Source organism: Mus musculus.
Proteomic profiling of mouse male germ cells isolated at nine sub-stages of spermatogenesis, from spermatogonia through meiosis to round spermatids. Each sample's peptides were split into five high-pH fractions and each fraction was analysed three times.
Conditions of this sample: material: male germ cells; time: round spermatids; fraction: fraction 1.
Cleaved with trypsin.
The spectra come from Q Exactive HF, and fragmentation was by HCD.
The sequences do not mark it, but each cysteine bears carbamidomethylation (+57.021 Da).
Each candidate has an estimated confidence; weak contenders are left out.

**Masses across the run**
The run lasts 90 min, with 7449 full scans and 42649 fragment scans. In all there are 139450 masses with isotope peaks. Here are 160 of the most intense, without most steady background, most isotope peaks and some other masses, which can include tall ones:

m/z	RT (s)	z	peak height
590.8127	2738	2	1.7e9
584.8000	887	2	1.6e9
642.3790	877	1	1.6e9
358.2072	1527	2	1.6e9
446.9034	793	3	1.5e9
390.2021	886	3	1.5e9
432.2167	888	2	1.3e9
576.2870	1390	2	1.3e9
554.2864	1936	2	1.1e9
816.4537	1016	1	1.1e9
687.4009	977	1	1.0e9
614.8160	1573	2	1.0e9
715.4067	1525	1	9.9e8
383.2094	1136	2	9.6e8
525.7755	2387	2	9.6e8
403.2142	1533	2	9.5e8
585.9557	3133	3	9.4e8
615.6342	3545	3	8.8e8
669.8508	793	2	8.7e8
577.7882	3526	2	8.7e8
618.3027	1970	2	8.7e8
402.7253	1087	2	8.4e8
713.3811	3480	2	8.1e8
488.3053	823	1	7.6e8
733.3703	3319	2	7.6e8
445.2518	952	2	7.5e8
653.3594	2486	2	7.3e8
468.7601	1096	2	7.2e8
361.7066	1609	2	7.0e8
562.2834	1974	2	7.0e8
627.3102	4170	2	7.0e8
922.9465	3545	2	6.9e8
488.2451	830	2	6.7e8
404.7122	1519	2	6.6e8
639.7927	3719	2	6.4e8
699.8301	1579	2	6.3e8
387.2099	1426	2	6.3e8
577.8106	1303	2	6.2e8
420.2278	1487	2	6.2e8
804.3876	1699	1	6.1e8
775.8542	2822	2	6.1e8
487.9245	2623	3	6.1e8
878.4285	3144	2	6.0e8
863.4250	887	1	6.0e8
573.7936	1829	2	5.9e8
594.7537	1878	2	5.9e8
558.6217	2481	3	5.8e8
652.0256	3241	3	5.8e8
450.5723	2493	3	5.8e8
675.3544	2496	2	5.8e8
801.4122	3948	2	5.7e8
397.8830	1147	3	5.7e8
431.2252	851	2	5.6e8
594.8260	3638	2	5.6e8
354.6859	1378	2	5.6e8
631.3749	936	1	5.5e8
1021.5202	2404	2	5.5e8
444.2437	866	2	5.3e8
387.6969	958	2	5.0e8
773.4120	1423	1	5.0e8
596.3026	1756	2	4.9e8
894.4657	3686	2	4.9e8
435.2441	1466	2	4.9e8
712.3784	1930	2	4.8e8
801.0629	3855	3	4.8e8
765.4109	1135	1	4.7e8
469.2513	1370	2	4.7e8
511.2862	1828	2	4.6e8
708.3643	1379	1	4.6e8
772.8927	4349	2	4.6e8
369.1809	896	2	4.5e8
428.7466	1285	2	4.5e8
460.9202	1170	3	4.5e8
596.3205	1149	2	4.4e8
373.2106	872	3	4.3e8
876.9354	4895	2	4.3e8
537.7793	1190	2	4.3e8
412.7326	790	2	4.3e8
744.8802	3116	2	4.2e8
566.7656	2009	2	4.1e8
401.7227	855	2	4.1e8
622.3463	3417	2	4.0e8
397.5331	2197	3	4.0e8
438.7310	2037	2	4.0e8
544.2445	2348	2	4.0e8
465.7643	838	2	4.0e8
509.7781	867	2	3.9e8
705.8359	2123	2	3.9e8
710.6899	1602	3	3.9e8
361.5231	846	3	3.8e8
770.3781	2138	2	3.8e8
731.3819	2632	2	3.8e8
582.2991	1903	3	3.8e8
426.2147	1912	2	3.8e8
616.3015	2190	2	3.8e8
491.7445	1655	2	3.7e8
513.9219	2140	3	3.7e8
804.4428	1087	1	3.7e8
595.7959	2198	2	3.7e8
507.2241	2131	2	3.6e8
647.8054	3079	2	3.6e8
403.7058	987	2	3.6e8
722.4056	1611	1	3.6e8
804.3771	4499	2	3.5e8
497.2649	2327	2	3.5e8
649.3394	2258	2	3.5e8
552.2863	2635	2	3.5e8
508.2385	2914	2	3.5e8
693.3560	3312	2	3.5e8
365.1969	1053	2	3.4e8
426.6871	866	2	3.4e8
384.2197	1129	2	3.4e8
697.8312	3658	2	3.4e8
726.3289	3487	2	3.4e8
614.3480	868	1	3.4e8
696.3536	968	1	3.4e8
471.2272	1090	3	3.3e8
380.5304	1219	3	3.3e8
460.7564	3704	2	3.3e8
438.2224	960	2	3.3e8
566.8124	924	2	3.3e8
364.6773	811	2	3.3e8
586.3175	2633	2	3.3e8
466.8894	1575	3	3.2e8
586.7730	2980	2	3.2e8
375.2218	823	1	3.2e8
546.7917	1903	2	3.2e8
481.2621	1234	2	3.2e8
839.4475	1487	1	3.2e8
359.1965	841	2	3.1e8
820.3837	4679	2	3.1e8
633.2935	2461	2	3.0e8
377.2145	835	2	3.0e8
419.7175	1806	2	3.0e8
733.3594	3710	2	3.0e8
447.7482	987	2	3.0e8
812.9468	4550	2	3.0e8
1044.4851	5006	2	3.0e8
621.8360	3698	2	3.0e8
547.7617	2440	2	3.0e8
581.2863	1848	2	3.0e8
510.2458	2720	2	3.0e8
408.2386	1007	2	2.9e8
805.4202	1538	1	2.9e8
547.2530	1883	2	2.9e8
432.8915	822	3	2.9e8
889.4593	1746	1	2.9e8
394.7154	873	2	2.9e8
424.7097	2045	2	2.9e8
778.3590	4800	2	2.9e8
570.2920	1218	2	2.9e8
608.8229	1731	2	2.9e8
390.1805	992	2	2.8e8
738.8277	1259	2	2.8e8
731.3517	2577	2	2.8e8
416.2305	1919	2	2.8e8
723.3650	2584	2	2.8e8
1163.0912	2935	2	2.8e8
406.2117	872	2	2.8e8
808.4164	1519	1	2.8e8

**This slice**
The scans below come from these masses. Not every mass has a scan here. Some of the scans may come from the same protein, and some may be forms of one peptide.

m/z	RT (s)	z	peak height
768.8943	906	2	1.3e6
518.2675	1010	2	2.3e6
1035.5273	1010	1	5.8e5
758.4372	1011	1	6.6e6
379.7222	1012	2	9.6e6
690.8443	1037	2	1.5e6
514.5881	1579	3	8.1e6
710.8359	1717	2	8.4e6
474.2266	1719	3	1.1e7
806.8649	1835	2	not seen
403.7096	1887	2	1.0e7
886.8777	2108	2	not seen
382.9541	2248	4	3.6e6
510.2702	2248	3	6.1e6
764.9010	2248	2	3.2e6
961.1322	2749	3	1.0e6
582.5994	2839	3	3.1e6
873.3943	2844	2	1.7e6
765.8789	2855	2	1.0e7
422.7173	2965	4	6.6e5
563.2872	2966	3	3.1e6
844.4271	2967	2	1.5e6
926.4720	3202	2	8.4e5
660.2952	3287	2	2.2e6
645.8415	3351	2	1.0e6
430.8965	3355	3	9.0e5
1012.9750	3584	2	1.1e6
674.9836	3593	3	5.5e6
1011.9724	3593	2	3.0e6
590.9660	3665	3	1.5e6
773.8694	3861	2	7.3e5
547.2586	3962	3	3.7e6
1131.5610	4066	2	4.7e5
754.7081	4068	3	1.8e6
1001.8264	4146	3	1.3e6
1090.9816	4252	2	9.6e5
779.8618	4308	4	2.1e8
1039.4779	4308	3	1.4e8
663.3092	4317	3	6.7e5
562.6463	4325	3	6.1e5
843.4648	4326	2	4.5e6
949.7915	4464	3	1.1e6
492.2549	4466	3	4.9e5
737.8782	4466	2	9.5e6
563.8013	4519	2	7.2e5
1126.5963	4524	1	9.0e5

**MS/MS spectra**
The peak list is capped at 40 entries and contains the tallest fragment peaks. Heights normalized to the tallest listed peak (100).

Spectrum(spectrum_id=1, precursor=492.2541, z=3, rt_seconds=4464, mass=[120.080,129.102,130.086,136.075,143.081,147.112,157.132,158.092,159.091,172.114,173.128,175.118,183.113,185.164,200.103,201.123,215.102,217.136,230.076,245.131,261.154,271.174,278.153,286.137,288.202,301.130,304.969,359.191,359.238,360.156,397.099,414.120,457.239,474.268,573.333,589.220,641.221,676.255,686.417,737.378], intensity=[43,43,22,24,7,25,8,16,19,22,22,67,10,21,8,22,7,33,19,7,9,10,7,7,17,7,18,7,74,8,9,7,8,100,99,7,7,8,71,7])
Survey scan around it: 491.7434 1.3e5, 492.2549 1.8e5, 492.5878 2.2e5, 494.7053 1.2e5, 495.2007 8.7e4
Ions assigned:
- 175.118: y(1) +R
- 288.202: y(2) +I
- 359.238: y(3) +A
- 474.268: y(4) +D
- 573.333: y(5) +V
- 686.417: y(6) +L
- 245.131: b(2) +ML
- 360.156: b(3) +D
- 589.220: b(5) +ND
- 676.255: b(6) +S
- 158.092: y(1)-NH3
- 271.174: y(2)-NH3
- 457.239: y(4)-NH3
- 217.136: a(2)
- 173.128: int(SI-CO)
- 183.113: int(SI-H2O)
- 201.123: int(SI)
- 215.102: int(VD)
- 230.076: int(DN)
- 286.137: int(VDA)
Interpretation: MLDNDSILVDAIR
Match probability: 99%

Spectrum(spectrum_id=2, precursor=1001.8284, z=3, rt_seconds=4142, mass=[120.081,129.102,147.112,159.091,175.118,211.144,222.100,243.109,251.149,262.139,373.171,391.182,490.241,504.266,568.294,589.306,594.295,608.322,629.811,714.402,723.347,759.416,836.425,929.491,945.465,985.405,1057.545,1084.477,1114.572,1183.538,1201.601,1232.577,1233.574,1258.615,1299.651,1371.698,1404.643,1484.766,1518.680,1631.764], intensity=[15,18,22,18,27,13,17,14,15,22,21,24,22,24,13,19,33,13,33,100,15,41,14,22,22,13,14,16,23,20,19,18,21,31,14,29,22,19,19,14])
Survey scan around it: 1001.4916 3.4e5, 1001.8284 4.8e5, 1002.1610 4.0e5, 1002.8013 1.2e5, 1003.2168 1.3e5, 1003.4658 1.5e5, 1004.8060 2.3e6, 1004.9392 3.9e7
Ions assigned:
- 147.112: y(1) +K
- 262.139: y(2) +D
- 391.182: y(3) +E
- 504.266: y(4) +L
- 714.402: y(6) +PL
- 929.491: y(8) +SQ
- 1057.545: y(10) +GA
- 1114.572: y(11) +G
- 1201.601: y(12) +S
- 1518.680: y(15) +DSD
- 1631.764: y(16) +L
- 490.241: b(4)
- 589.306: b(5) +V
- 759.416: b(7) +GL
- 945.465: b(9) +GE
- 594.295: b(11)^2 +NQ
- 1258.615: b(12) +A
- 629.811: b(12)^2
- 1371.698: b(13) +L
- 1484.766: b(14) +L
- 129.102: y(1)-H2O
- 373.171: y(3)-H2O
- 211.144: int(PL)
- 243.109: int(NQ)
- 568.294: int(PLLED)
- 120.081: imm. F
Interpretation: RFADVGLGENQALLDSDSGGASQPLLEDK with an M+1 precursor
Match probability: 99%

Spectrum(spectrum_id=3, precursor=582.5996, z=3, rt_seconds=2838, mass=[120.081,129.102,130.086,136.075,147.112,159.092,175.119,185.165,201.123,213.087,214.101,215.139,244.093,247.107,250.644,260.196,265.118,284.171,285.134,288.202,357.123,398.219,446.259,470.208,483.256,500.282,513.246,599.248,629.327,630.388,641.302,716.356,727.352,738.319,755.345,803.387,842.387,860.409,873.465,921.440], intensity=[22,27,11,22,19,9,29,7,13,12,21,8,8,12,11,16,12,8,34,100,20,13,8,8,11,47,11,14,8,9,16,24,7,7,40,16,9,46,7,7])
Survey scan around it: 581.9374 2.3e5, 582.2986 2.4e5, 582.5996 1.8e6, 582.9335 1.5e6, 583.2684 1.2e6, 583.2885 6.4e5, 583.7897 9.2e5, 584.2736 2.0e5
Ions assigned:
- 175.119: y(1) +R
- 288.202: y(2) +L
- 500.282: y(4) +PD
- 250.644: y(4)^2
- 629.327: y(5) +E
- 716.356: y(6) +S
- 803.387: y(7) +S
- 860.409: y(8) +G
- 285.134: b(2) +FH
- 398.219: b(3) +L
- 513.246: b(4) +D
- 641.302: b(5) +Q
- 755.345: b(6) +N
- 483.256: y(4)-NH3
- 738.319: b(6)-NH3
- 727.352: a(6)
- 213.087: int(PD)
- 244.093: int(DQ)
- 120.081: imm. F
Interpretation: FHLDQNMGSSEPDLR
Match probability: 99%

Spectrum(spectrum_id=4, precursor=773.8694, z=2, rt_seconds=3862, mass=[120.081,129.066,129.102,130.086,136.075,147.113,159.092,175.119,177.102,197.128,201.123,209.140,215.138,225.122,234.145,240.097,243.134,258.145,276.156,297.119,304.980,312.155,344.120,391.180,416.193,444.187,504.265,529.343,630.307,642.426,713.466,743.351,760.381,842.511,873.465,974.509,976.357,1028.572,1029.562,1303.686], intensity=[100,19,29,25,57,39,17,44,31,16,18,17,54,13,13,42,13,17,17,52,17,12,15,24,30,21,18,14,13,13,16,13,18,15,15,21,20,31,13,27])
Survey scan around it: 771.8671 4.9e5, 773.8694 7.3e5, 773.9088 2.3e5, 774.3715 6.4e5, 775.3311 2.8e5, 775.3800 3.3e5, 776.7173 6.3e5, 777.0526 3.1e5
Ions assigned:
- 147.113: y(1) +K
- 276.156: y(2) +E
- 391.180: y(3) +D
- 504.265: y(4) +I
- 760.381: y(6) +QQ
- 873.465: y(7) +L
- 974.509: y(8) +T
- 240.097: b(2) +(pyro)-QQ
- 297.119: b(3) +G
- 444.187: b(4) +F
- 129.102: y(1)-H2O
- 130.086: y(1)-NH3
- 258.145: y(2)-H2O
- 743.351: y(6)-NH3
- 416.193: a(4)
- 197.128: int(TL-H2O)
- 215.138: int(TL)
- 120.081: imm. F
Interpretation: (pyro)-QQGFETLQQIDEK
Match probability: 99%

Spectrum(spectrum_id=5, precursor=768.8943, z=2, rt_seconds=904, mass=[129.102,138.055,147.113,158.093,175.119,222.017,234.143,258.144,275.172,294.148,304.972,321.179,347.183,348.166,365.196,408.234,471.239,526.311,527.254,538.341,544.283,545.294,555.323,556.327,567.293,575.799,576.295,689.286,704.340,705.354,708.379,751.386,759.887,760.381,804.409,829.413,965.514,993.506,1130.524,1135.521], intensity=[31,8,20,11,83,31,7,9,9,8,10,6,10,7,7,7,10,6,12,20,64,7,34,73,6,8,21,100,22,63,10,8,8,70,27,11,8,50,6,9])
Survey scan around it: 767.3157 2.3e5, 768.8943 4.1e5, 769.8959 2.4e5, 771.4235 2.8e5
Ions assigned:
- 175.119: y(1) +R
- 544.283: y(5)
- 829.413: y(8) +GVE
- 1130.524: y(11) +ATE
- 708.379: b(6)
- 993.506: b(9) +GVE
- 158.093: y(1)-NH3
- 527.254: y(5)-NH3
- 965.514: a(9)
- 759.887: parent-H2O^2
- 760.381: parent-NH3^2
Interpretation: RLHATEGVEPGSQR
Match probability: 90%

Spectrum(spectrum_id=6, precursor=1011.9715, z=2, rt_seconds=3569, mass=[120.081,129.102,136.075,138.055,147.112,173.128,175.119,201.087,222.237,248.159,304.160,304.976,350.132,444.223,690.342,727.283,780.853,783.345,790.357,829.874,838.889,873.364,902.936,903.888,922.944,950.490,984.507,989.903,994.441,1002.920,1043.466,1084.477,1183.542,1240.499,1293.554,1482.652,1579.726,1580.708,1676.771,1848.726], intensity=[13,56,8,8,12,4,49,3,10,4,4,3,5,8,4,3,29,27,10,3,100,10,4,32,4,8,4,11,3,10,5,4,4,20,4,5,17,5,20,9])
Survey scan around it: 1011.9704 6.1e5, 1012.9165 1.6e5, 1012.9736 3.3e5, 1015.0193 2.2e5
Ions assigned:
- 175.119: y(1) +R
- 304.160: y(2) +E
- 690.342: y(6)
- 950.490: y(8) +LF
- 1482.652: y(14)
- 1579.726: y(15) +P
- 790.357: y(15)^2
- 1676.771: y(16) +P
- 838.889: y(16)^2
- 902.936: y(17)^2 +K
- 444.223: b(4)
- 829.874: y(16)-H2O^2
- 120.081: imm. F
Interpretation: SMKPPGGESSDLFGSLEER
Match probability: 90%

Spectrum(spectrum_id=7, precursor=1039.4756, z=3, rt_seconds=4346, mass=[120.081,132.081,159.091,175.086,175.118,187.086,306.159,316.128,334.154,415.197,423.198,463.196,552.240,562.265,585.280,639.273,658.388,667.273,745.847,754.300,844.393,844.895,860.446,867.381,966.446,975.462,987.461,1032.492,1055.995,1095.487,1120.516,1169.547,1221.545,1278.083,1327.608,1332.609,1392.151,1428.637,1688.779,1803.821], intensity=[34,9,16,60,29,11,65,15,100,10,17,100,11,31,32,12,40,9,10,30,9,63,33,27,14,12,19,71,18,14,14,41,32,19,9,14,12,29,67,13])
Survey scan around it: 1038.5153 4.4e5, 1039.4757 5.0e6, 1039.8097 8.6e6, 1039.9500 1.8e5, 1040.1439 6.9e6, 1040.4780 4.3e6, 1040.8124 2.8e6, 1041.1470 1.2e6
Ions assigned:
- 175.118: y(1) +R
- 658.388: y(5)
- 860.446: y(7) +SD
- 975.462: y(8) +D
- 1032.492: y(9) +G
- 1169.547: y(10) +H
- 585.280: y(10)^2
- 1332.609: y(11) +Y
- 745.847: y(13)^2 +GT
- 1688.779: y(15) +PT
- 844.895: y(15)^2
- 1803.821: y(16) +D
- 987.461: y(18)^2 +GI
- 1055.995: y(19)^2 +H
- 1120.516: y(20)^2 +E
- 1221.545: y(22)^2 +SD
- 1278.083: y(23)^2 +I
- 1327.608: y(24)^2 +V
- 1392.151: y(25)^2 +E
- 334.154: b(2) +FW
- 463.196: b(3) +E
- 562.265: b(4) +V
- 1428.637: b(12)
- 306.159: a(2)
- 316.128: int(WE)
- 415.197: int(WEV)
- 423.198: int(HGID)
- 120.081: imm. F
- 159.091: imm. W
Interpretation: FWEVISDEHGIDPTGTYHGDSDLQLER
Match probability: 99%

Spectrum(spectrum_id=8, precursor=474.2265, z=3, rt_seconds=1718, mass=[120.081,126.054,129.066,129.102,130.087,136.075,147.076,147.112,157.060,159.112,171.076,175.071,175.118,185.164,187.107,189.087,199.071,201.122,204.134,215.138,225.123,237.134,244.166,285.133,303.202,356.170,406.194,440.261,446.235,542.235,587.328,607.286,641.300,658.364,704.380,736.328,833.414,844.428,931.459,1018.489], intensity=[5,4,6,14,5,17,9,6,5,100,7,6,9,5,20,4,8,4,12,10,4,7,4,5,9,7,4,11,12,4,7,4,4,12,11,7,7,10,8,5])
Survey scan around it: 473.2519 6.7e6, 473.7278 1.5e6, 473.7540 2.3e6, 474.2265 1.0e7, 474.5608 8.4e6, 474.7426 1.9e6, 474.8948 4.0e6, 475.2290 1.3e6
Ions assigned:
- 147.112: y(1) +K
- 204.134: y(2) +G
- 303.202: y(3) +V
- 440.261: y(4) +H
- 587.328: y(5) +F
- 658.364: y(6) +A
- 844.428: y(8) +GE
- 931.459: y(9) +S
- 1018.489: y(10) +S
- 187.107: b(2) +SV
- 129.102: y(1)-H2O
- 130.087: y(1)-NH3
- 159.112: a(2)
- 147.076: int(SS-CO)
- 157.060: int(SS-H2O)
- 175.071: int(SS)
- 237.134: int(HV)
- 285.133: int(FH)
- 356.170: int(AFH)
- 120.081: imm. F
Interpretation: SVESSSGEAFHVGK
Match probability: 99%

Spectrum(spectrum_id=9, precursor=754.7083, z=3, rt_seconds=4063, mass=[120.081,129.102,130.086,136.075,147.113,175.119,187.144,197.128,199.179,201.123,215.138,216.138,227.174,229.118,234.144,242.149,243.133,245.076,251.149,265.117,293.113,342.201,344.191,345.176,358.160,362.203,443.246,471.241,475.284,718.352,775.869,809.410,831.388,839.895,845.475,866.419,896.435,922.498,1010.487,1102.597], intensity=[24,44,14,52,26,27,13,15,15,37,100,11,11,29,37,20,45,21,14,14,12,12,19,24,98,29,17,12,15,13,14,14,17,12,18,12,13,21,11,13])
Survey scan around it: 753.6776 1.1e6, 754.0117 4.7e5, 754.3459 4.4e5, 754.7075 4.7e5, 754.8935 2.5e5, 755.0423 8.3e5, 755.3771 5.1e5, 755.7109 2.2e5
Ions assigned:
- 147.113: y(1) +K
- 234.144: y(2) +S
- 362.203: y(3) +Q
- 475.284: y(4) +I
- 845.475: y(7) +EQL
- 1102.597: y(9) +EK
- 718.352: y(12)^2 +SMD
- 775.869: y(13)^2 +D
- 839.895: y(14)^2 +Q
- 896.435: y(15)^2 +L
- 1010.487: y(17)^2 +DL
- 243.133: b(2) +LE
- 358.160: b(3) +D
- 471.241: b(4) +L
- 129.102: y(1)-H2O
- 130.086: y(1)-NH3
- 216.138: y(2)-H2O
- 344.191: y(3)-H2O
- 345.176: y(3)-NH3
- 831.388: y(14)-NH3^2
- 809.410: b(7)-H2O
- 215.138: a(2)
- 443.246: a(4)
- 199.179: int(LL-CO)
- 201.123: int(DL-CO)
- 227.174: int(LL)
- 229.118: int(DL)
- 242.149: int(LQ)
- 245.076: int(ED)
- 342.201: int(DLL)
Interpretation: LEDLLQDSMDEKEQLIQSK
Match probability: 99%

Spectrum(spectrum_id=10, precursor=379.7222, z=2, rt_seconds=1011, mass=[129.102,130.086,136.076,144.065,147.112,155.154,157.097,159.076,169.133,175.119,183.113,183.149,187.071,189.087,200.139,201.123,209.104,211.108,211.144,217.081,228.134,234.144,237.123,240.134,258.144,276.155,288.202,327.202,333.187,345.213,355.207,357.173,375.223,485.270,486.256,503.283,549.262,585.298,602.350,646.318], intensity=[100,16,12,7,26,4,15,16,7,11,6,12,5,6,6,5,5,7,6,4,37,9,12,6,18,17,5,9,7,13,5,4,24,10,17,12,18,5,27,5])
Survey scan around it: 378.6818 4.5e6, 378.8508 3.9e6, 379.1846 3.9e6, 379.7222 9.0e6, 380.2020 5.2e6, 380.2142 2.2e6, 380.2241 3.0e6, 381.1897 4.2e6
Ions assigned:
- 147.112: y(1) +K
- 276.155: y(2) +E
- 375.223: y(3) +V
- 503.283: y(4) +Q
- 602.350: y(5) +V
- 157.097: b(2) +GV
- 130.086: y(1)-NH3
- 258.144: y(2)-H2O
- 485.270: y(4)-H2O
- 486.256: y(4)-NH3
- 129.102: a(2)
- 200.139: int(VQ-CO)
- 228.134: int(VQ)
- 327.202: int(VVQ)
Interpretation: GVVQVEK
Match probability: 99%

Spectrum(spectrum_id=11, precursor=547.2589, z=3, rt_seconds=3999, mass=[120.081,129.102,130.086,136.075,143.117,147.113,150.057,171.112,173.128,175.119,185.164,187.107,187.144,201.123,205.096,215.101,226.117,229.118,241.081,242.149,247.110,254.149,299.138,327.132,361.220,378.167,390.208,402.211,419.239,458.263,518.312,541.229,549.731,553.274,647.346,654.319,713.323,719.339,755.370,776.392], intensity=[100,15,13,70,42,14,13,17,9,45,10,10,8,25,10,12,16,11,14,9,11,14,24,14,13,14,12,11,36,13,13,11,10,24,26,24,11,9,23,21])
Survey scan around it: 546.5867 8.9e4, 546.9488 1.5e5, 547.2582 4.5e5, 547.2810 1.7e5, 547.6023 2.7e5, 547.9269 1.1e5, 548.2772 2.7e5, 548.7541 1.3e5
Ions assigned: no assignments
Interpretation: none found

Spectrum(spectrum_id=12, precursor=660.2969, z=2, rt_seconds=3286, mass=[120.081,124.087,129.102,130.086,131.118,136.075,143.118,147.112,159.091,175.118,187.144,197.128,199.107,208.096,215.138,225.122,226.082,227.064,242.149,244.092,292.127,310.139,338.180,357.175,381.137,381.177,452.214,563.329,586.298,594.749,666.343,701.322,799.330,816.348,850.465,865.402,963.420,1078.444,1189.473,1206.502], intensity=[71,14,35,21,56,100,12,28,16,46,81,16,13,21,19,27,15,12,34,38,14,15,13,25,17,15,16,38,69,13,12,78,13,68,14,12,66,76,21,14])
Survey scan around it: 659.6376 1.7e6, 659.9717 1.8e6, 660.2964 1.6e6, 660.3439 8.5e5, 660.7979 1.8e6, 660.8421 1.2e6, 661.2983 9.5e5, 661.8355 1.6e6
Ions assigned:
- 175.118: y(1) +R
- 816.348: y(6)
- 963.420: y(7) +F
- 1078.444: y(8) +D
- 242.149: b(2) +QL
- 357.175: b(3) +D
- 799.330: y(6)-NH3
- 225.122: b(2)-NH3
- 120.081: imm. F
- 136.075: imm. Y
Interpretation: QLDFTYEM(ox)TR
Match probability: 85%
Also possible: LQDFTYEM(ox)TR 5%
The peaks leave doubt about the order of one residue pair.

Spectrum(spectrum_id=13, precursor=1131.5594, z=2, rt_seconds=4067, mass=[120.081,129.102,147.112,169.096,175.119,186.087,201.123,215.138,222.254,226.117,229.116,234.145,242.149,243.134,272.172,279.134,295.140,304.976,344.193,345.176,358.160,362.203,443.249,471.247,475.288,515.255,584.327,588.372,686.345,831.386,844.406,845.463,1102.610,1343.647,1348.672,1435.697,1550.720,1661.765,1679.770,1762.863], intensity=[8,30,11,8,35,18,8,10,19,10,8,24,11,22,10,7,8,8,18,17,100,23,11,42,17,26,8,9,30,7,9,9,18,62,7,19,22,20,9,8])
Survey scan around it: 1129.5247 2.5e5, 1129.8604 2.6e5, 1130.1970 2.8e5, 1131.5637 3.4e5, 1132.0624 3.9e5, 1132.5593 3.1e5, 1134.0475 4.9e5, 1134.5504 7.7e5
The same neutral mass as scan 9, in a different charge state and at about the same time. Shared peaks include that scan's b(3), b(4), y(1), y(2), y(3), y(4), y(7) and y(9).
Ions assigned:
- 147.112: y(1) +K
- 234.145: y(2) +S
- 362.203: y(3) +Q
- 475.288: y(4) +I
- 588.372: y(5) +L
- 845.463: y(7) +EQ
- 1102.610: y(9) +EK
- 1348.672: y(11) +MD
- 1435.697: y(12) +S
- 1550.720: y(13) +D
- 243.134: b(2) +LE
- 358.160: b(3) +D
- 471.247: b(4) +L
- 584.327: b(5) +L
- 129.102: y(1)-H2O
- 344.193: y(3)-H2O
- 345.176: y(3)-NH3
- 1661.765: y(14)-NH3
- 831.386: y(14)-NH3^2
- 215.138: a(2)
- 443.249: a(4)
- 201.123: int(DL-CO)
- 229.116: int(DL)
- 242.149: int(LQ)
Interpretation: LEDLLQDSMDEKEQLIQSK
Match probability: 99%

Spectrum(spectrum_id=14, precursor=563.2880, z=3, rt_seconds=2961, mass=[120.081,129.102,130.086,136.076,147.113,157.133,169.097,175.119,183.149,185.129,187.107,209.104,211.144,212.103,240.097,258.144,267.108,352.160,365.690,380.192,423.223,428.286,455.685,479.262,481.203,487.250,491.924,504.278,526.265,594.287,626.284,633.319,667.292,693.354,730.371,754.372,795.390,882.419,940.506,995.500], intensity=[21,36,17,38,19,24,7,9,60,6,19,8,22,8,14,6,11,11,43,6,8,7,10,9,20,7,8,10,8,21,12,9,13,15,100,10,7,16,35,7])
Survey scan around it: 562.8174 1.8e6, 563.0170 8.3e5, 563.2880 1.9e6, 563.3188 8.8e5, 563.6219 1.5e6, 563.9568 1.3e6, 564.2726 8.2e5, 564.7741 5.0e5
Ions assigned:
- 147.113: y(1) +K
- 423.223: y(3) +FE
- 667.292: y(5) +ED
- 795.390: y(6) +K
- 882.419: y(7) +S
- 995.500: y(8) +L
- 491.924: y(12)^3
- 352.160: b(3) +DVH
- 481.203: b(4) +E
- 594.287: b(5) +L
- 693.354: b(6) +V
- 633.319: b(11)^2
- 129.102: y(1)-H2O
- 130.086: y(1)-NH3
- 258.144: y(2)-H2O
- 187.107: a(2)
- 380.192: int(HEL)
- 428.286: int(VLSK)
- 479.262: int(VHEL)
- 120.081: imm. F
Interpretation: DVHELVLSKEDFEK
Match probability: 99%

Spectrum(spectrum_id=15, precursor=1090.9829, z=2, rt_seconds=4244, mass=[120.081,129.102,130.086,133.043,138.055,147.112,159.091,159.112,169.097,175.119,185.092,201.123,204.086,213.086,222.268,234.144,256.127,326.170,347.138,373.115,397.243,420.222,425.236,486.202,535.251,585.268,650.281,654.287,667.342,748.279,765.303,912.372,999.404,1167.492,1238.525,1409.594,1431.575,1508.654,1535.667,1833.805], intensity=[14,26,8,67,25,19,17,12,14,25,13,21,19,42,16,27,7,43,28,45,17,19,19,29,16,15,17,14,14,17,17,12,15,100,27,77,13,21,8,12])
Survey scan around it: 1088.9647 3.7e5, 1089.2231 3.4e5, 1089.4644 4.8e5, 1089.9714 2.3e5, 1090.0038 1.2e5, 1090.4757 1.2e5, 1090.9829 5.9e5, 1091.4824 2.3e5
Ions assigned:
- 147.112: y(1) +K
- 234.144: y(2) +S
- 420.222: y(3) +W
- 535.251: y(4) +D
- 650.281: y(5) +D
- 765.303: y(6) +D
- 912.372: y(7) +F
- 999.404: y(8) +S
- 1167.492: y(10) +PA
- 1238.525: y(11) +A
- 1409.594: y(13) +GN
- 1508.654: y(14) +V
- 1833.805: y(17) +PDL
- 347.138: b(3) +SVC
- 129.102: y(1)-H2O
- 130.086: y(1)-NH3
- 748.279: y(6)-NH3
- 169.097: b(2)-H2O
- 654.287: b(6)-H2O
- 159.112: a(2)
- 185.092: int(PD-CO)
- 213.086: int(PD)
- 256.127: int(PAS)
- 326.170: int(PDL)
- 373.115: int(CPD)
- 425.236: int(PDLV)
- 486.202: int(CPDL)
- 120.081: imm. F
- 133.043: imm. C(cam)
- 159.091: imm. W
Interpretation: SVCPDLVGNAPASFDDDWSK with an M+1 precursor
Match probability: 99%

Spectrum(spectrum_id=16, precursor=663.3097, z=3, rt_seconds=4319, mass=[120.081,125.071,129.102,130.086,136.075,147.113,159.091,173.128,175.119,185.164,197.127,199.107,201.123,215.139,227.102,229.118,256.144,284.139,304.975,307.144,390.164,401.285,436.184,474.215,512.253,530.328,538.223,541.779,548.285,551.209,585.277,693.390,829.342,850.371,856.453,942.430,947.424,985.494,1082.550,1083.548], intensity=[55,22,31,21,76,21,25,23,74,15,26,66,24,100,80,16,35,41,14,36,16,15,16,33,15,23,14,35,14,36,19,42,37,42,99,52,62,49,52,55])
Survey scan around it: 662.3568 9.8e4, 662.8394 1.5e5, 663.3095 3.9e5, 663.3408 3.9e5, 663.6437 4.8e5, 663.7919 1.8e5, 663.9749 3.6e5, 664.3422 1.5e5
Ions assigned:
- 147.113: y(1) +K
- 307.144: y(2) +C
- 436.184: y(3) +E
- 551.209: y(4) +D
- 850.371: y(6) +WI
- 947.424: y(7) +P
- 474.215: y(7)^2
- 585.277: b(5)
- 829.342: b(7) +ED
- 942.430: b(8) +L
- 129.102: y(1)-H2O
- 130.086: y(1)-NH3
- 284.139: b(5)-H2O^2
- 512.253: b(9)-H2O^2
- 136.075: imm. Y
- 159.091: imm. W
Interpretation: YQGHVEDLVPWIDECK
Match probability: 99%

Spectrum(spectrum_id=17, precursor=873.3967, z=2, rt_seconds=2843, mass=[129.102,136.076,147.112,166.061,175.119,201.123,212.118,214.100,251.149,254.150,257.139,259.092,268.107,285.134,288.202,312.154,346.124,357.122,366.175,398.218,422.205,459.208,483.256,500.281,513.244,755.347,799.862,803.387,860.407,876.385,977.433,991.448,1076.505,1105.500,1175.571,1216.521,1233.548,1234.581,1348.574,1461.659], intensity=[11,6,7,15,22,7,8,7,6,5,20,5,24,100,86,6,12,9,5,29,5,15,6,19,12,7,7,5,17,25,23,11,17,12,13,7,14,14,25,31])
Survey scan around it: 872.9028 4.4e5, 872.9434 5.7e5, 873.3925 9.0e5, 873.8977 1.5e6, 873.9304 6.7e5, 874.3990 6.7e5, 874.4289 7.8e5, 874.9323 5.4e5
Same neutral mass as scan 3, at another charge and at about the same time. Recurring here: that scan's b(3), b(4), b(6), y(1), y(2), y(4), y(7) and y(8).
Ions assigned:
- 175.119: y(1) +R
- 288.202: y(2) +L
- 500.281: y(4) +PD
- 803.387: y(7) +SSE
- 860.407: y(8) +G
- 991.448: y(9) +M
- 1105.500: y(10) +N
- 1233.548: y(11) +Q
- 1348.574: y(12) +D
- 1461.659: y(13) +L
- 799.862: y(14)^2 +H
- 285.134: b(2) +FH
- 398.218: b(3) +L
- 513.244: b(4) +D
- 755.347: b(6) +QN
- 483.256: y(4)-NH3
- 1216.521: y(11)-NH3
- 257.139: a(2)
- 251.149: int(HL)
- 366.175: int(HLD)
Interpretation: FHLDQNMGSSEPDLR
Match probability: 99%
Likely co-fragmented peptide: LSEEIVVTPNQDSGMK (2+), giving y(1) 147.112, b(2) 201.123, y(4) 422.205, b(4) 459.208, y(8) 876.385, y(9) 977.433, y(10) 1076.505, y(11) 1175.571

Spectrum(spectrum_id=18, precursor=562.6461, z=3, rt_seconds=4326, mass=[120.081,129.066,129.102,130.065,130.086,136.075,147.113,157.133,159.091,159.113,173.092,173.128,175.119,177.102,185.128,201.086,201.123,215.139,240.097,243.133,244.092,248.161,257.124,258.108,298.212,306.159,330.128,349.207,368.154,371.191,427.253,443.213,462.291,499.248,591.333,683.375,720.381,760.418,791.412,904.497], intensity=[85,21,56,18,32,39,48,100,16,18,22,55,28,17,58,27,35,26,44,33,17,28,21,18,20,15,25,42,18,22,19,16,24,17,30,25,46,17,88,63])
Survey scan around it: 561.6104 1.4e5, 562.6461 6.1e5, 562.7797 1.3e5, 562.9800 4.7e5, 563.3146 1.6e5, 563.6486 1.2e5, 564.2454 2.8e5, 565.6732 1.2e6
Ions assigned:
- 147.113: y(1) +K
- 248.161: y(2) +T
- 349.207: y(3) +T
- 462.291: y(4) +L
- 591.333: y(5) +E
- 720.381: y(6) +E
- 791.412: y(7) +A
- 904.497: y(8) +L
- 185.128: b(2) +AI
- 298.212: b(3) +L
- 427.253: b(4) +E
- 683.375: b(6) +QQ
- 129.102: y(1)-H2O
- 130.086: y(1)-NH3
- 157.133: a(2)
- 173.092: int(AE-CO)
- 201.086: int(AE)
- 215.139: int(LT)
- 240.097: int(EQ-H2O)
- 243.133: int(LE)
- 257.124: int(QQ)
- 258.108: int(EQ)
- 330.128: int(AEE)
- 371.191: int(LEQ)
- 443.213: int(LAEE)
- 499.248: int(LEQQ)
Interpretation: AILEQQVLAEELTTK
Match probability: 99%

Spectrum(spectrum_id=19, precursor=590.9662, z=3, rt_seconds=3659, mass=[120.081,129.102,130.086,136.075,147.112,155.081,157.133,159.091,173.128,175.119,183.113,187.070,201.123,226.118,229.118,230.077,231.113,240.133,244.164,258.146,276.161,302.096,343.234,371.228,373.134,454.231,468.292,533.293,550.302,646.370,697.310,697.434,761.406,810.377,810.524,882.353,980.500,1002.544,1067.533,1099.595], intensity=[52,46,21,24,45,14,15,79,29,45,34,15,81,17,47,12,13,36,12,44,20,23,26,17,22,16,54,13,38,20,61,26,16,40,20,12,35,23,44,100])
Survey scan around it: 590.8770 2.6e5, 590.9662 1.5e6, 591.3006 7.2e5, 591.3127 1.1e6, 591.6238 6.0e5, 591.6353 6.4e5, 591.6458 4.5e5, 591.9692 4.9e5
Ions assigned:
- 147.112: y(1) +K
- 533.293: y(4) +EKE
- 646.370: y(5) +I
- 761.406: y(6) +D
- 1002.544: y(9) +GAL
- 1099.595: y(10) +P
- 550.302: y(10)^2
- 229.118: b(2) +LD
- 129.102: y(1)-H2O
- 130.086: y(1)-NH3
- 201.123: a(2)
- 258.146: a(3)
- 155.081: int(PG)
- 187.070: int(GE)
- 226.118: int(PGA)
- 302.096: int(DGE)
- 371.228: int(IEK)
- 373.134: int(DGEA)
- 454.231: int(PGALD)
- 159.091: imm. W
Interpretation: LDGEAWPGALDIEKEK
Match probability: 90%

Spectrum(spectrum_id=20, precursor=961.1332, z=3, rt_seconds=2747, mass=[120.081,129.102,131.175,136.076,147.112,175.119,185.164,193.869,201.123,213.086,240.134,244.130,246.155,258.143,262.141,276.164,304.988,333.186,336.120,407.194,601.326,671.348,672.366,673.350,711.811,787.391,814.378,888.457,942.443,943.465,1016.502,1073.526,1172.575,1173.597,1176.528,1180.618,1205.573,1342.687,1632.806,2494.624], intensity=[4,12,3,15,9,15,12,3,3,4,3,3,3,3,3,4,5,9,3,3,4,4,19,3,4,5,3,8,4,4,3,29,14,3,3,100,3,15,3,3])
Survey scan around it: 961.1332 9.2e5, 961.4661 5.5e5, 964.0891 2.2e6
Ions assigned:
- 175.119: y(1) +R
- 276.164: y(2) +T
- 601.326: y(5) +PEV
- 672.366: y(6) +A
- 787.391: y(7) +D
- 888.457: y(8) +T
- 1016.502: y(9) +Q
- 1073.526: y(10) +G
- 1172.575: y(11) +V
- 1342.687: y(13) +GL
- 244.130: y(4)-NH3^2
- 213.086: b(2)-H2O
- 711.811: b(13)-H2O^2
- 240.134: int(TVG-H2O)
- 258.143: int(TVG)
Interpretation: ETAEQDRPSPNNTVGLVGQTDAPEVTR
Match probability: 90%

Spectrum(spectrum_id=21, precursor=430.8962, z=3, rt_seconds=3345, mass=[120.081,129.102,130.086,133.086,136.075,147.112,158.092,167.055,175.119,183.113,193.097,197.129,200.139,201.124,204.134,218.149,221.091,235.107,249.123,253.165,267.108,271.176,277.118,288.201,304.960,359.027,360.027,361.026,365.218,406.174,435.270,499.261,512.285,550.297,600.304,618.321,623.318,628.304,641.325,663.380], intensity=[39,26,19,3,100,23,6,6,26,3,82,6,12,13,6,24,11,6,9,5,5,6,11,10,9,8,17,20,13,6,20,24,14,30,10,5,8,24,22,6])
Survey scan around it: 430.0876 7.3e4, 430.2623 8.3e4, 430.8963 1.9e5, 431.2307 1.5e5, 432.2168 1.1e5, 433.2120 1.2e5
Ions assigned:
- 175.119: y(1) +R
- 288.201: y(2) +L
- 435.270: y(3) +F
- 550.297: y(4) +D
- 663.380: y(5) +L
- 499.261: b(4)
- 628.304: b(5) +E
- 158.092: y(1)-NH3
- 271.176: y(2)-NH3
- 253.165: b(2)-NH3
- 600.304: a(5)
- 120.081: imm. F
Interpretation: IRNDELDFLR
Match probability: 99%

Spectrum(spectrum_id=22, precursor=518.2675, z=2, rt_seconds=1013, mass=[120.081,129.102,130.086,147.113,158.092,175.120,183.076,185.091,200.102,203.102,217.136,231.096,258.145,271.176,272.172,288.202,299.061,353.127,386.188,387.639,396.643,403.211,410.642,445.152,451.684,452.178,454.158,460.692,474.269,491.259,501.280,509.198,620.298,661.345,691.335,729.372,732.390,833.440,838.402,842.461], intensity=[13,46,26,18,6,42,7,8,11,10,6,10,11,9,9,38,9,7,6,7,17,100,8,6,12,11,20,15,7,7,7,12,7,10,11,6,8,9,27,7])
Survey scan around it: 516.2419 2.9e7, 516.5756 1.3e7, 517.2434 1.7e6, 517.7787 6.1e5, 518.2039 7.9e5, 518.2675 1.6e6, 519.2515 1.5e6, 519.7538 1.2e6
Ions assigned:
- 147.113: y(1) +K
- 661.345: y(6)
- 732.390: y(7) +A
- 833.440: y(8) +T
- 203.102: b(2) +TT
- 129.102: y(1)-H2O
- 130.086: y(1)-NH3
- 185.091: b(2)-H2O
Interpretation: TTTAADNLTK
Match probability: 90%
Likely co-fragmented peptide: AQFAESTQR (2+), giving y(1) 175.120, b(2) 200.102, y(4) 491.259, y(5) 620.298, y(6) 691.335, y(7) 838.402

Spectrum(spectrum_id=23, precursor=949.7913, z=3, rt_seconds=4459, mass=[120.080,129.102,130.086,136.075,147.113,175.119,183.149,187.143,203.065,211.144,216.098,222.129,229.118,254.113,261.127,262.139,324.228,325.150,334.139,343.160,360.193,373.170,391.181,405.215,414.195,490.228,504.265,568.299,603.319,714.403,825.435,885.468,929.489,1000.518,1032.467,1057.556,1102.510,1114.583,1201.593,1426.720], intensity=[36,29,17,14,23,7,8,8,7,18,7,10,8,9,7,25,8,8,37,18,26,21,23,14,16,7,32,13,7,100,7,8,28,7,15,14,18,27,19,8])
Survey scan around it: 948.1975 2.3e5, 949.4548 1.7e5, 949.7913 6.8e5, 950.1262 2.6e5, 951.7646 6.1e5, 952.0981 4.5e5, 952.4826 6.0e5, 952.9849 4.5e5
Ions assigned:
- 147.113: y(1) +K
- 262.139: y(2) +D
- 391.181: y(3) +E
- 504.265: y(4) +L
- 714.403: y(6) +PL
- 929.489: y(8) +SQ
- 1000.518: y(9) +A
- 1057.556: y(10) +G
- 1114.583: y(11) +G
- 1201.593: y(12) +S
- 334.139: b(3) +FAD
- 490.228: b(5) +VG
- 603.319: b(6) +L
- 1102.510: b(11)
- 129.102: y(1)-H2O
- 130.086: y(1)-NH3
- 373.170: y(3)-H2O
- 825.435: y(7)-NH3
- 183.149: int(PL-CO)
- 203.065: int(DS)
- 211.144: int(PL)
- 216.098: int(SQ)
- 229.118: int(LD)
- 324.228: int(PLL)
- 343.160: int(ADVG)
- 414.195: int(LGEN)
- 568.299: int(PLLED)
- 120.080: imm. F
Interpretation: FADVGLGENQALLDSDSGGASQPLLEDK with an M+1 precursor
Match probability: 98%

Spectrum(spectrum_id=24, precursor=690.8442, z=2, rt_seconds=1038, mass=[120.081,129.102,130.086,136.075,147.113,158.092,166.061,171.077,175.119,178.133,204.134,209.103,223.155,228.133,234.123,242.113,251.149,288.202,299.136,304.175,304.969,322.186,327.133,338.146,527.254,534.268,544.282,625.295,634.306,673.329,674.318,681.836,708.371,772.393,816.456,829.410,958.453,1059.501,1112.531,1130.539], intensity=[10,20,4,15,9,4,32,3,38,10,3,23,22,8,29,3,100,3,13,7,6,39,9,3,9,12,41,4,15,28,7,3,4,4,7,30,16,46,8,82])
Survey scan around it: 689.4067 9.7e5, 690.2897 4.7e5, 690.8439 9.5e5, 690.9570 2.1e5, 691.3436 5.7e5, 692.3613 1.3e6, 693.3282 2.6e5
Compared with scan 5, this peptide measures about 156.10 Da lighter. The peaks in common include that scan's y(1), y(5), y(8) and y(11).
Ions assigned:
- 175.119: y(1) +R
- 544.282: y(5)
- 673.329: y(6) +E
- 772.393: y(7) +V
- 829.410: y(8) +G
- 958.453: y(9) +E
- 1059.501: y(10) +T
- 1130.539: y(11) +A
- 634.306: y(12)^2 +H
- 251.149: b(2) +LH
- 322.186: b(3) +A
- 708.371: b(7)
- 158.092: y(1)-NH3
- 527.254: y(5)-NH3
- 1112.531: y(11)-H2O
- 625.295: y(12)-H2O^2
- 304.175: b(3)-H2O
- 534.268: b(5)-H2O
- 223.155: a(2)
- 681.836: parent-H2O^2
- 209.103: int(HA)
- 242.113: int(PGS)
Interpretation: LHATEGVEPGSQR
Match probability: 99%

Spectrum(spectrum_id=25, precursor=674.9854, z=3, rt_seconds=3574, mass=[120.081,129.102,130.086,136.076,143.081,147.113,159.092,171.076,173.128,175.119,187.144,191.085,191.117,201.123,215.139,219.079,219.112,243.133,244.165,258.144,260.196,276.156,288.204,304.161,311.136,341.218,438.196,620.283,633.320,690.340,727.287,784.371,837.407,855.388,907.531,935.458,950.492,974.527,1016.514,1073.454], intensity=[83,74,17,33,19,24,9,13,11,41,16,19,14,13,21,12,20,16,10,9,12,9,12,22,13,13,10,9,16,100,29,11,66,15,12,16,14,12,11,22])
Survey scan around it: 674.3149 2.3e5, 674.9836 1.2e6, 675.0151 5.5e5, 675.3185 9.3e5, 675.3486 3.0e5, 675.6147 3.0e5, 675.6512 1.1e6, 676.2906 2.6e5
The same neutral mass as scan 6, at another charge and at about the same time. Recurring here: that scan's y(1), y(2), y(6) and y(8).
Ions assigned:
- 175.119: y(1) +R
- 304.161: y(2) +E
- 633.320: y(5) +SLE
- 690.340: y(6) +G
- 837.407: y(7) +F
- 950.492: y(8) +L
- 219.079: b(2) +SM
- 784.371: b(8)
- 1073.454: b(11) +SSD
- 191.085: a(2)
- 173.128: int(SL-CO)
- 201.123: int(SL)
- 215.139: int(LE-CO)
- 243.133: int(LE)
- 258.144: int(GSL)
- 438.196: int(PPGGE)
- 120.081: imm. F
Interpretation: SMKPPGGESSDLFGSLEER
Match probability: 90%

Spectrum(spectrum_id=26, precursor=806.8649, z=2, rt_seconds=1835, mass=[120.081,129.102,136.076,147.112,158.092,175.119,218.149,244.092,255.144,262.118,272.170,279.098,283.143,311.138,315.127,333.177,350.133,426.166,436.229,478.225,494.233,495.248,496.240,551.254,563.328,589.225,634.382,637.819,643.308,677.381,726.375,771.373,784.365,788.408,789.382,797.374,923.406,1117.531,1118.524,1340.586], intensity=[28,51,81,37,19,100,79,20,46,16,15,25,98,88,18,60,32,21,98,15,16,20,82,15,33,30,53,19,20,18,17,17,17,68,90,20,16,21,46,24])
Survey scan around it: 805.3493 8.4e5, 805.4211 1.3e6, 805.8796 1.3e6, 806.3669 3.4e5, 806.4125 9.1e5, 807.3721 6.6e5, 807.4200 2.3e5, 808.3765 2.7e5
Ions assigned:
- 147.112: y(1) +K
- 495.248: y(4) +YAN
- 129.102: y(1)-H2O
- 478.225: y(4)-NH3
- 136.076: imm. Y
Interpretation: LSGCESQQLDYANK
Match probability: 60%

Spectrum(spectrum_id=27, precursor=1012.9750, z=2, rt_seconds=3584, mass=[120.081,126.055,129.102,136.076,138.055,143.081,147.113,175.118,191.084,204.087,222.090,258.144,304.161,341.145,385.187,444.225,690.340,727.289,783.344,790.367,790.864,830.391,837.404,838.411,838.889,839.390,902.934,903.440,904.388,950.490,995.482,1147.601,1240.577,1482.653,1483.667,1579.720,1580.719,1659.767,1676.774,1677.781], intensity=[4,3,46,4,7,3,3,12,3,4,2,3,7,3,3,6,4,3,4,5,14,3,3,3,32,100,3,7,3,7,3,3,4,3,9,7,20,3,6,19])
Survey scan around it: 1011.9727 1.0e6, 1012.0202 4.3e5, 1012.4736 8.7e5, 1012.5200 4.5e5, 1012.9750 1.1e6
Ions assigned:
- 175.118: y(1) +R
- 304.161: y(2) +E
- 690.340: y(6)
- 837.404: y(7) +F
- 950.490: y(8) +L
- 1482.653: y(14)
- 1579.720: y(15) +P
- 790.367: y(15)^2
- 1676.774: y(16) +P
- 838.889: y(16)^2
- 902.934: y(17)^2 +K
- 444.225: b(4)
- 191.084: a(2)
- 258.144: int(GSL)
- 341.145: int(PGGE)
- 120.081: imm. F
- 790.864: y(15)^2 M+1
- 838.411: y(7) M+1
- 839.390: y(16)^2 M+1
- 903.440: y(17)^2 M+1
- 1483.667: y(14) M+1
- 1580.719: y(15) M+1
- 1677.781: y(16) M+1
Interpretation: SMKPPGGESSDLFGSLEER with an M+2 precursor
Match probability: 99%

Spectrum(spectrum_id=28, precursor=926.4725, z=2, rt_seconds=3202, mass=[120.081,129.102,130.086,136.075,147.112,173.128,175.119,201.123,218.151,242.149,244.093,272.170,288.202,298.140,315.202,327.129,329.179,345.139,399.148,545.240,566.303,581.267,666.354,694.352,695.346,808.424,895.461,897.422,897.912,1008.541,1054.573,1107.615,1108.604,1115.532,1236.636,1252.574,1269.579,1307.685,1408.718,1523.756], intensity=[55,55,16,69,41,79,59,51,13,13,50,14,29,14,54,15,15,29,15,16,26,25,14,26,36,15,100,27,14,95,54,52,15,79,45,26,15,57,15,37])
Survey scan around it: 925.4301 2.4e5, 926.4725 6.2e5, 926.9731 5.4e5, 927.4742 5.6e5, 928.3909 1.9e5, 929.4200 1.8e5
Ions assigned:
- 147.112: y(1) +K
- 218.151: y(2) +A
- 315.202: y(3) +P
- 566.303: y(5) +NH
- 695.346: y(6) +E
- 808.424: y(7) +L
- 895.461: y(8) +S
- 1008.541: y(9) +L
- 1107.615: y(10) +V
- 1236.636: y(11) +E
- 1307.685: y(12) +A
- 1408.718: y(13) +T
- 1523.756: y(14) +D
- 201.123: b(2) +SL
- 329.179: b(3) +Q
- 129.102: y(1)-H2O
- 130.086: y(1)-NH3
- 173.128: a(2)
- 242.149: int(LQ)
- 244.093: int(QD)
- 327.129: int(QDT-H2O)
- 345.139: int(QDT)
Interpretation: SLQDTAEVLSLENHPAK
Match probability: 99%

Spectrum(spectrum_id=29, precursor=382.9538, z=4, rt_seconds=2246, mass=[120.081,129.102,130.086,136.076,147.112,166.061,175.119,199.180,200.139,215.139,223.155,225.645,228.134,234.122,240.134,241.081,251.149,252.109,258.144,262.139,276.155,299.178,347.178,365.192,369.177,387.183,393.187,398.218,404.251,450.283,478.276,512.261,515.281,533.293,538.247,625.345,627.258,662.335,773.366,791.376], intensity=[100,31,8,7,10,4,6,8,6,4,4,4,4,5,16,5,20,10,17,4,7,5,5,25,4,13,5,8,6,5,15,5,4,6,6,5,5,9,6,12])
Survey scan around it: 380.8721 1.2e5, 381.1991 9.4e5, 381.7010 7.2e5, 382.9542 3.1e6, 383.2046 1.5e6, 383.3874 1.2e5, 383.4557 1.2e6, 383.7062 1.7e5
Ions assigned:
- 147.112: y(1) +K
- 276.155: y(2) +E
- 404.251: y(3) +K
- 533.293: y(4) +E
- 662.335: y(5) +E
- 791.376: y(6) +E
- 398.218: b(3) +FLH
- 512.261: b(4) +N
- 625.345: b(5) +L
- 129.102: y(1)-H2O
- 130.086: y(1)-NH3
- 258.144: y(2)-H2O
- 515.281: y(4)-H2O
- 773.366: y(6)-H2O
- 387.183: y(6)-H2O^2
- 200.139: int(NL-CO)
- 223.155: int(LH-CO)
- 228.134: int(NL)
- 251.149: int(LH)
- 252.109: int(HN)
- 365.192: int(LHN)
- 478.276: int(LHNL)
- 120.081: imm. F
Interpretation: FLHNLIEEEKEK
Match probability: 99%

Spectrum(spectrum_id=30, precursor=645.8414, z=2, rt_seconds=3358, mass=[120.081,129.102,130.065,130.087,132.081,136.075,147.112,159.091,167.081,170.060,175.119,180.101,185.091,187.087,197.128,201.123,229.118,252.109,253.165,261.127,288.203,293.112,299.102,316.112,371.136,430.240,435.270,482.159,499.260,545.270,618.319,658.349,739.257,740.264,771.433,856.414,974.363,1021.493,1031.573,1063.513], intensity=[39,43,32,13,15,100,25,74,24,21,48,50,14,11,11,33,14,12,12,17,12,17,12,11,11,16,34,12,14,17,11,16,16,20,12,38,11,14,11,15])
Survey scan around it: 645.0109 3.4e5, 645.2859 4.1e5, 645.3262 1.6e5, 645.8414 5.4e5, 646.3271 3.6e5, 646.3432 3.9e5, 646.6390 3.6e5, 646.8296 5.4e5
The same neutral mass as scan 21, in a different charge state and at about the same time. Shared peaks include scan 21's b(4), y(1), y(2) and y(3).
Ions assigned:
- 175.119: y(1) +R
- 288.203: y(2) +L
- 435.270: y(3) +F
- 1021.493: y(8)
- 499.260: b(4)
- 856.414: b(7) +ELD
- 253.165: b(2)-NH3
- 120.081: imm. F
Interpretation: IRNDELDFLR
Match probability: 99%
Likely co-fragmented peptide: EVYELLDTPGR (2+), giving b(2) 229.118, y(4) 430.240, y(5) 545.270, y(6) 658.349, y(7) 771.433

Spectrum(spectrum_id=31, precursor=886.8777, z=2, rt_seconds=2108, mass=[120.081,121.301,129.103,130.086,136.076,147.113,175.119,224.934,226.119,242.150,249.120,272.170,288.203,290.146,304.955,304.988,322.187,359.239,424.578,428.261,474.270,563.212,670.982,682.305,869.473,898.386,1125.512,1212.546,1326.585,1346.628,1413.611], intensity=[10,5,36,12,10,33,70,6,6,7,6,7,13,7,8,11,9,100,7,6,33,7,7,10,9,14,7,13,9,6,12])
Ions assigned:
- 175.119: y(1) +R
- 322.187: y(2) +F
- 682.305: y(5) +CAE
- 898.386: y(7) +DT
- 1125.512: y(9) +NL
- 1212.546: y(10) +S
- 1326.585: y(11) +N
- 1413.611: y(12) +S
- 120.081: imm. F
Interpretation: SSGQSNSNLDTCAEFR
Match probability: 99%

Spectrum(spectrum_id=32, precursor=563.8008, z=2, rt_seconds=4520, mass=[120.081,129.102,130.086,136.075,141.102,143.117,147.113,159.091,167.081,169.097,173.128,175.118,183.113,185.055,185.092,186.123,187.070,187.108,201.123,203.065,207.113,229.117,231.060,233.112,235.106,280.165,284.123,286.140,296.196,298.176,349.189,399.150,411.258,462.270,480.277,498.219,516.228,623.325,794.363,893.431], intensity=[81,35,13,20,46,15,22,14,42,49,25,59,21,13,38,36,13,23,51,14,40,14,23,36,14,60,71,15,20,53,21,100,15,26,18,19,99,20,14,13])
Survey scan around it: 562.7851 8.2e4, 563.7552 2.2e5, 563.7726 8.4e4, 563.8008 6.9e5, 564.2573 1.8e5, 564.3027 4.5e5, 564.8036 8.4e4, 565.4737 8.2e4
Ions assigned:
- 233.112: y(2) +DV
- 516.228: y(5) +PAD
- 201.123: b(2) +IS
- 411.258: b(4) +IP
- 498.219: y(5)-H2O
- 183.113: b(2)-H2O
- 296.196: b(3)-H2O
- 480.277: b(5)-H2O
- 173.128: a(2)
- 280.165: int(SIP-H2O)
- 284.123: int(PAD)
- 298.176: int(SIP)
- 399.150: int(PADD)
Interpretation: ISIPSLPADDV
Match probability: 90%

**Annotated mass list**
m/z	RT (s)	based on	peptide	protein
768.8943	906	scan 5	RLHATEGVEPGSQR	Ubtd2
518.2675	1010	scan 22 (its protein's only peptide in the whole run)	TTTAADNLTK	Cfap126 (rests on one peptide)
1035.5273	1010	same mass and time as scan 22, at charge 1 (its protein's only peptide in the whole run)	TTTAADNLTK	Cfap126 (rests on one peptide)
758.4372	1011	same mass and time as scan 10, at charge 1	GVVQVEK	Gnl2
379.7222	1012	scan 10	GVVQVEK	Gnl2
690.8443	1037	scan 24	LHATEGVEPGSQR	Ubtd2
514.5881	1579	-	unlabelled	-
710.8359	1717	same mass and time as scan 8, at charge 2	SVESSSGEAFHVGK	AHSG of Bos taurus, a contaminant
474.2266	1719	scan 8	SVESSSGEAFHVGK	AHSG of Bos taurus, a contaminant
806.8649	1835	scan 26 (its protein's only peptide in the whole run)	LSGCESQQLDYANK (uncertain)	Mastl, if the peptide is right (rests on one peptide)
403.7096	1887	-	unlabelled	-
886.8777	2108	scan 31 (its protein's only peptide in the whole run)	SSGQSNSNLDTCAEFR	Itgb1bp1 (rests on one peptide)
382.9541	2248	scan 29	FLHNLIEEEKEK	Smchd1
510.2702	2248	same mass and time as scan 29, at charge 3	FLHNLIEEEKEK	Smchd1
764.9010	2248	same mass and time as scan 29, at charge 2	FLHNLIEEEKEK	Smchd1
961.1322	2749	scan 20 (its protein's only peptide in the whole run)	ETAEQDRPSPNNTVGLVGQTDAPEVTR	Ints2 (rests on one peptide)
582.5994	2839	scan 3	FHLDQNMGSSEPDLR	Wwc2
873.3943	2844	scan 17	FHLDQNMGSSEPDLR	Wwc2
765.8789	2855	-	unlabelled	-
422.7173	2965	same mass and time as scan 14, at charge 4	DVHELVLSKEDFEK	Smchd1
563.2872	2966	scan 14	DVHELVLSKEDFEK	Smchd1
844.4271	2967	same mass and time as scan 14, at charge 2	DVHELVLSKEDFEK	Smchd1
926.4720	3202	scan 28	SLQDTAEVLSLENHPAK	Macf1
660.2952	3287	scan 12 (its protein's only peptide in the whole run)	QLDFTYEM(ox)TR	Wdr81 (rests on one peptide)
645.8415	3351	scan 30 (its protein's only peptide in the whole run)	IRNDELDFLR	Tbc1d31 (rests on one peptide)
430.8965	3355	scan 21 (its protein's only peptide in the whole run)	IRNDELDFLR	Tbc1d31 (rests on one peptide)
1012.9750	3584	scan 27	SMKPPGGESSDLFGSLEER with an M+2 precursor	RIKEN cDNA 1700049L16 gene (Q8BW07)
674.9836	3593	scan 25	SMKPPGGESSDLFGSLEER	RIKEN cDNA 1700049L16 gene (Q8BW07)
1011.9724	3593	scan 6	SMKPPGGESSDLFGSLEER	RIKEN cDNA 1700049L16 gene (Q8BW07)
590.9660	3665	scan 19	LDGEAWPGALDIEKEK	Wwc2
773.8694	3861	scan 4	(pyro)-QQGFETLQQIDEK	Wwc2
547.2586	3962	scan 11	unlabelled	-
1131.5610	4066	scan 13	LEDLLQDSMDEKEQLIQSK	Macf1
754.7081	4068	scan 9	LEDLLQDSMDEKEQLIQSK	Macf1
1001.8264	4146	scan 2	RFADVGLGENQALLDSDSGGASQPLLEDK with an M+1 precursor	Wwc2
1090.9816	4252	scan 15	SVCPDLVGNAPASFDDDWSK with an M+1 precursor	Synj1
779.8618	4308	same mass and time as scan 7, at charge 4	FWEVISDEHGIDPTGTYHGDSDLQLER	Tubb4b (or a close relative)
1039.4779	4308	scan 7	FWEVISDEHGIDPTGTYHGDSDLQLER	Tubb4b (or a close relative)
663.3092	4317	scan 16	YQGHVEDLVPWIDECK	Macf1
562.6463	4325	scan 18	AILEQQVLAEELTTK	Macf1
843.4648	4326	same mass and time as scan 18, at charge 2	AILEQQVLAEELTTK	Macf1
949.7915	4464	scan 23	FADVGLGENQALLDSDSGGASQPLLEDK with an M+1 precursor	Wwc2
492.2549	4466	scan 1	MLDNDSILVDAIR	Cnot3
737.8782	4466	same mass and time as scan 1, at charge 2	MLDNDSILVDAIR	Cnot3
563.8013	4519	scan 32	ISIPSLPADDV	Wwc2
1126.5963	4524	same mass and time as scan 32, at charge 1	ISIPSLPADDV	Wwc2

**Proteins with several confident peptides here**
- Scans 2, 3, 4, 17, 19, 23 and 32: 6 peptides of Protein WWC2 (Wwc2, Q6NXJ0). These scans cover residues 193-205, 253-267, 329-344, 592-620 and 1177-1187 of its 1187 residues.
- Scans 5 and 24: 2 peptides of Ubiquitin domain-containing protein 2 (Ubtd2, Q6PGH0). These scans cover residues 180-193 of its 234 residues.
- Scans 9, 13, 16, 18 and 28: 4 peptides of Microtubule-actin cross-linking factor 1, isoforms 1/2/3/4 (Macf1, Q9QXZ0). These scans cover residues 738-754, 824-842, 1463-1477 and 4872-4887 of its 7354 residues.
- Scans 14 and 29: 2 peptides of Structural maintenance of chromosomes flexible hinge domain-containing protein 1 (Smchd1, Q6P5D8). These scans cover residues 261-274 and 305-316 of its 2007 residues.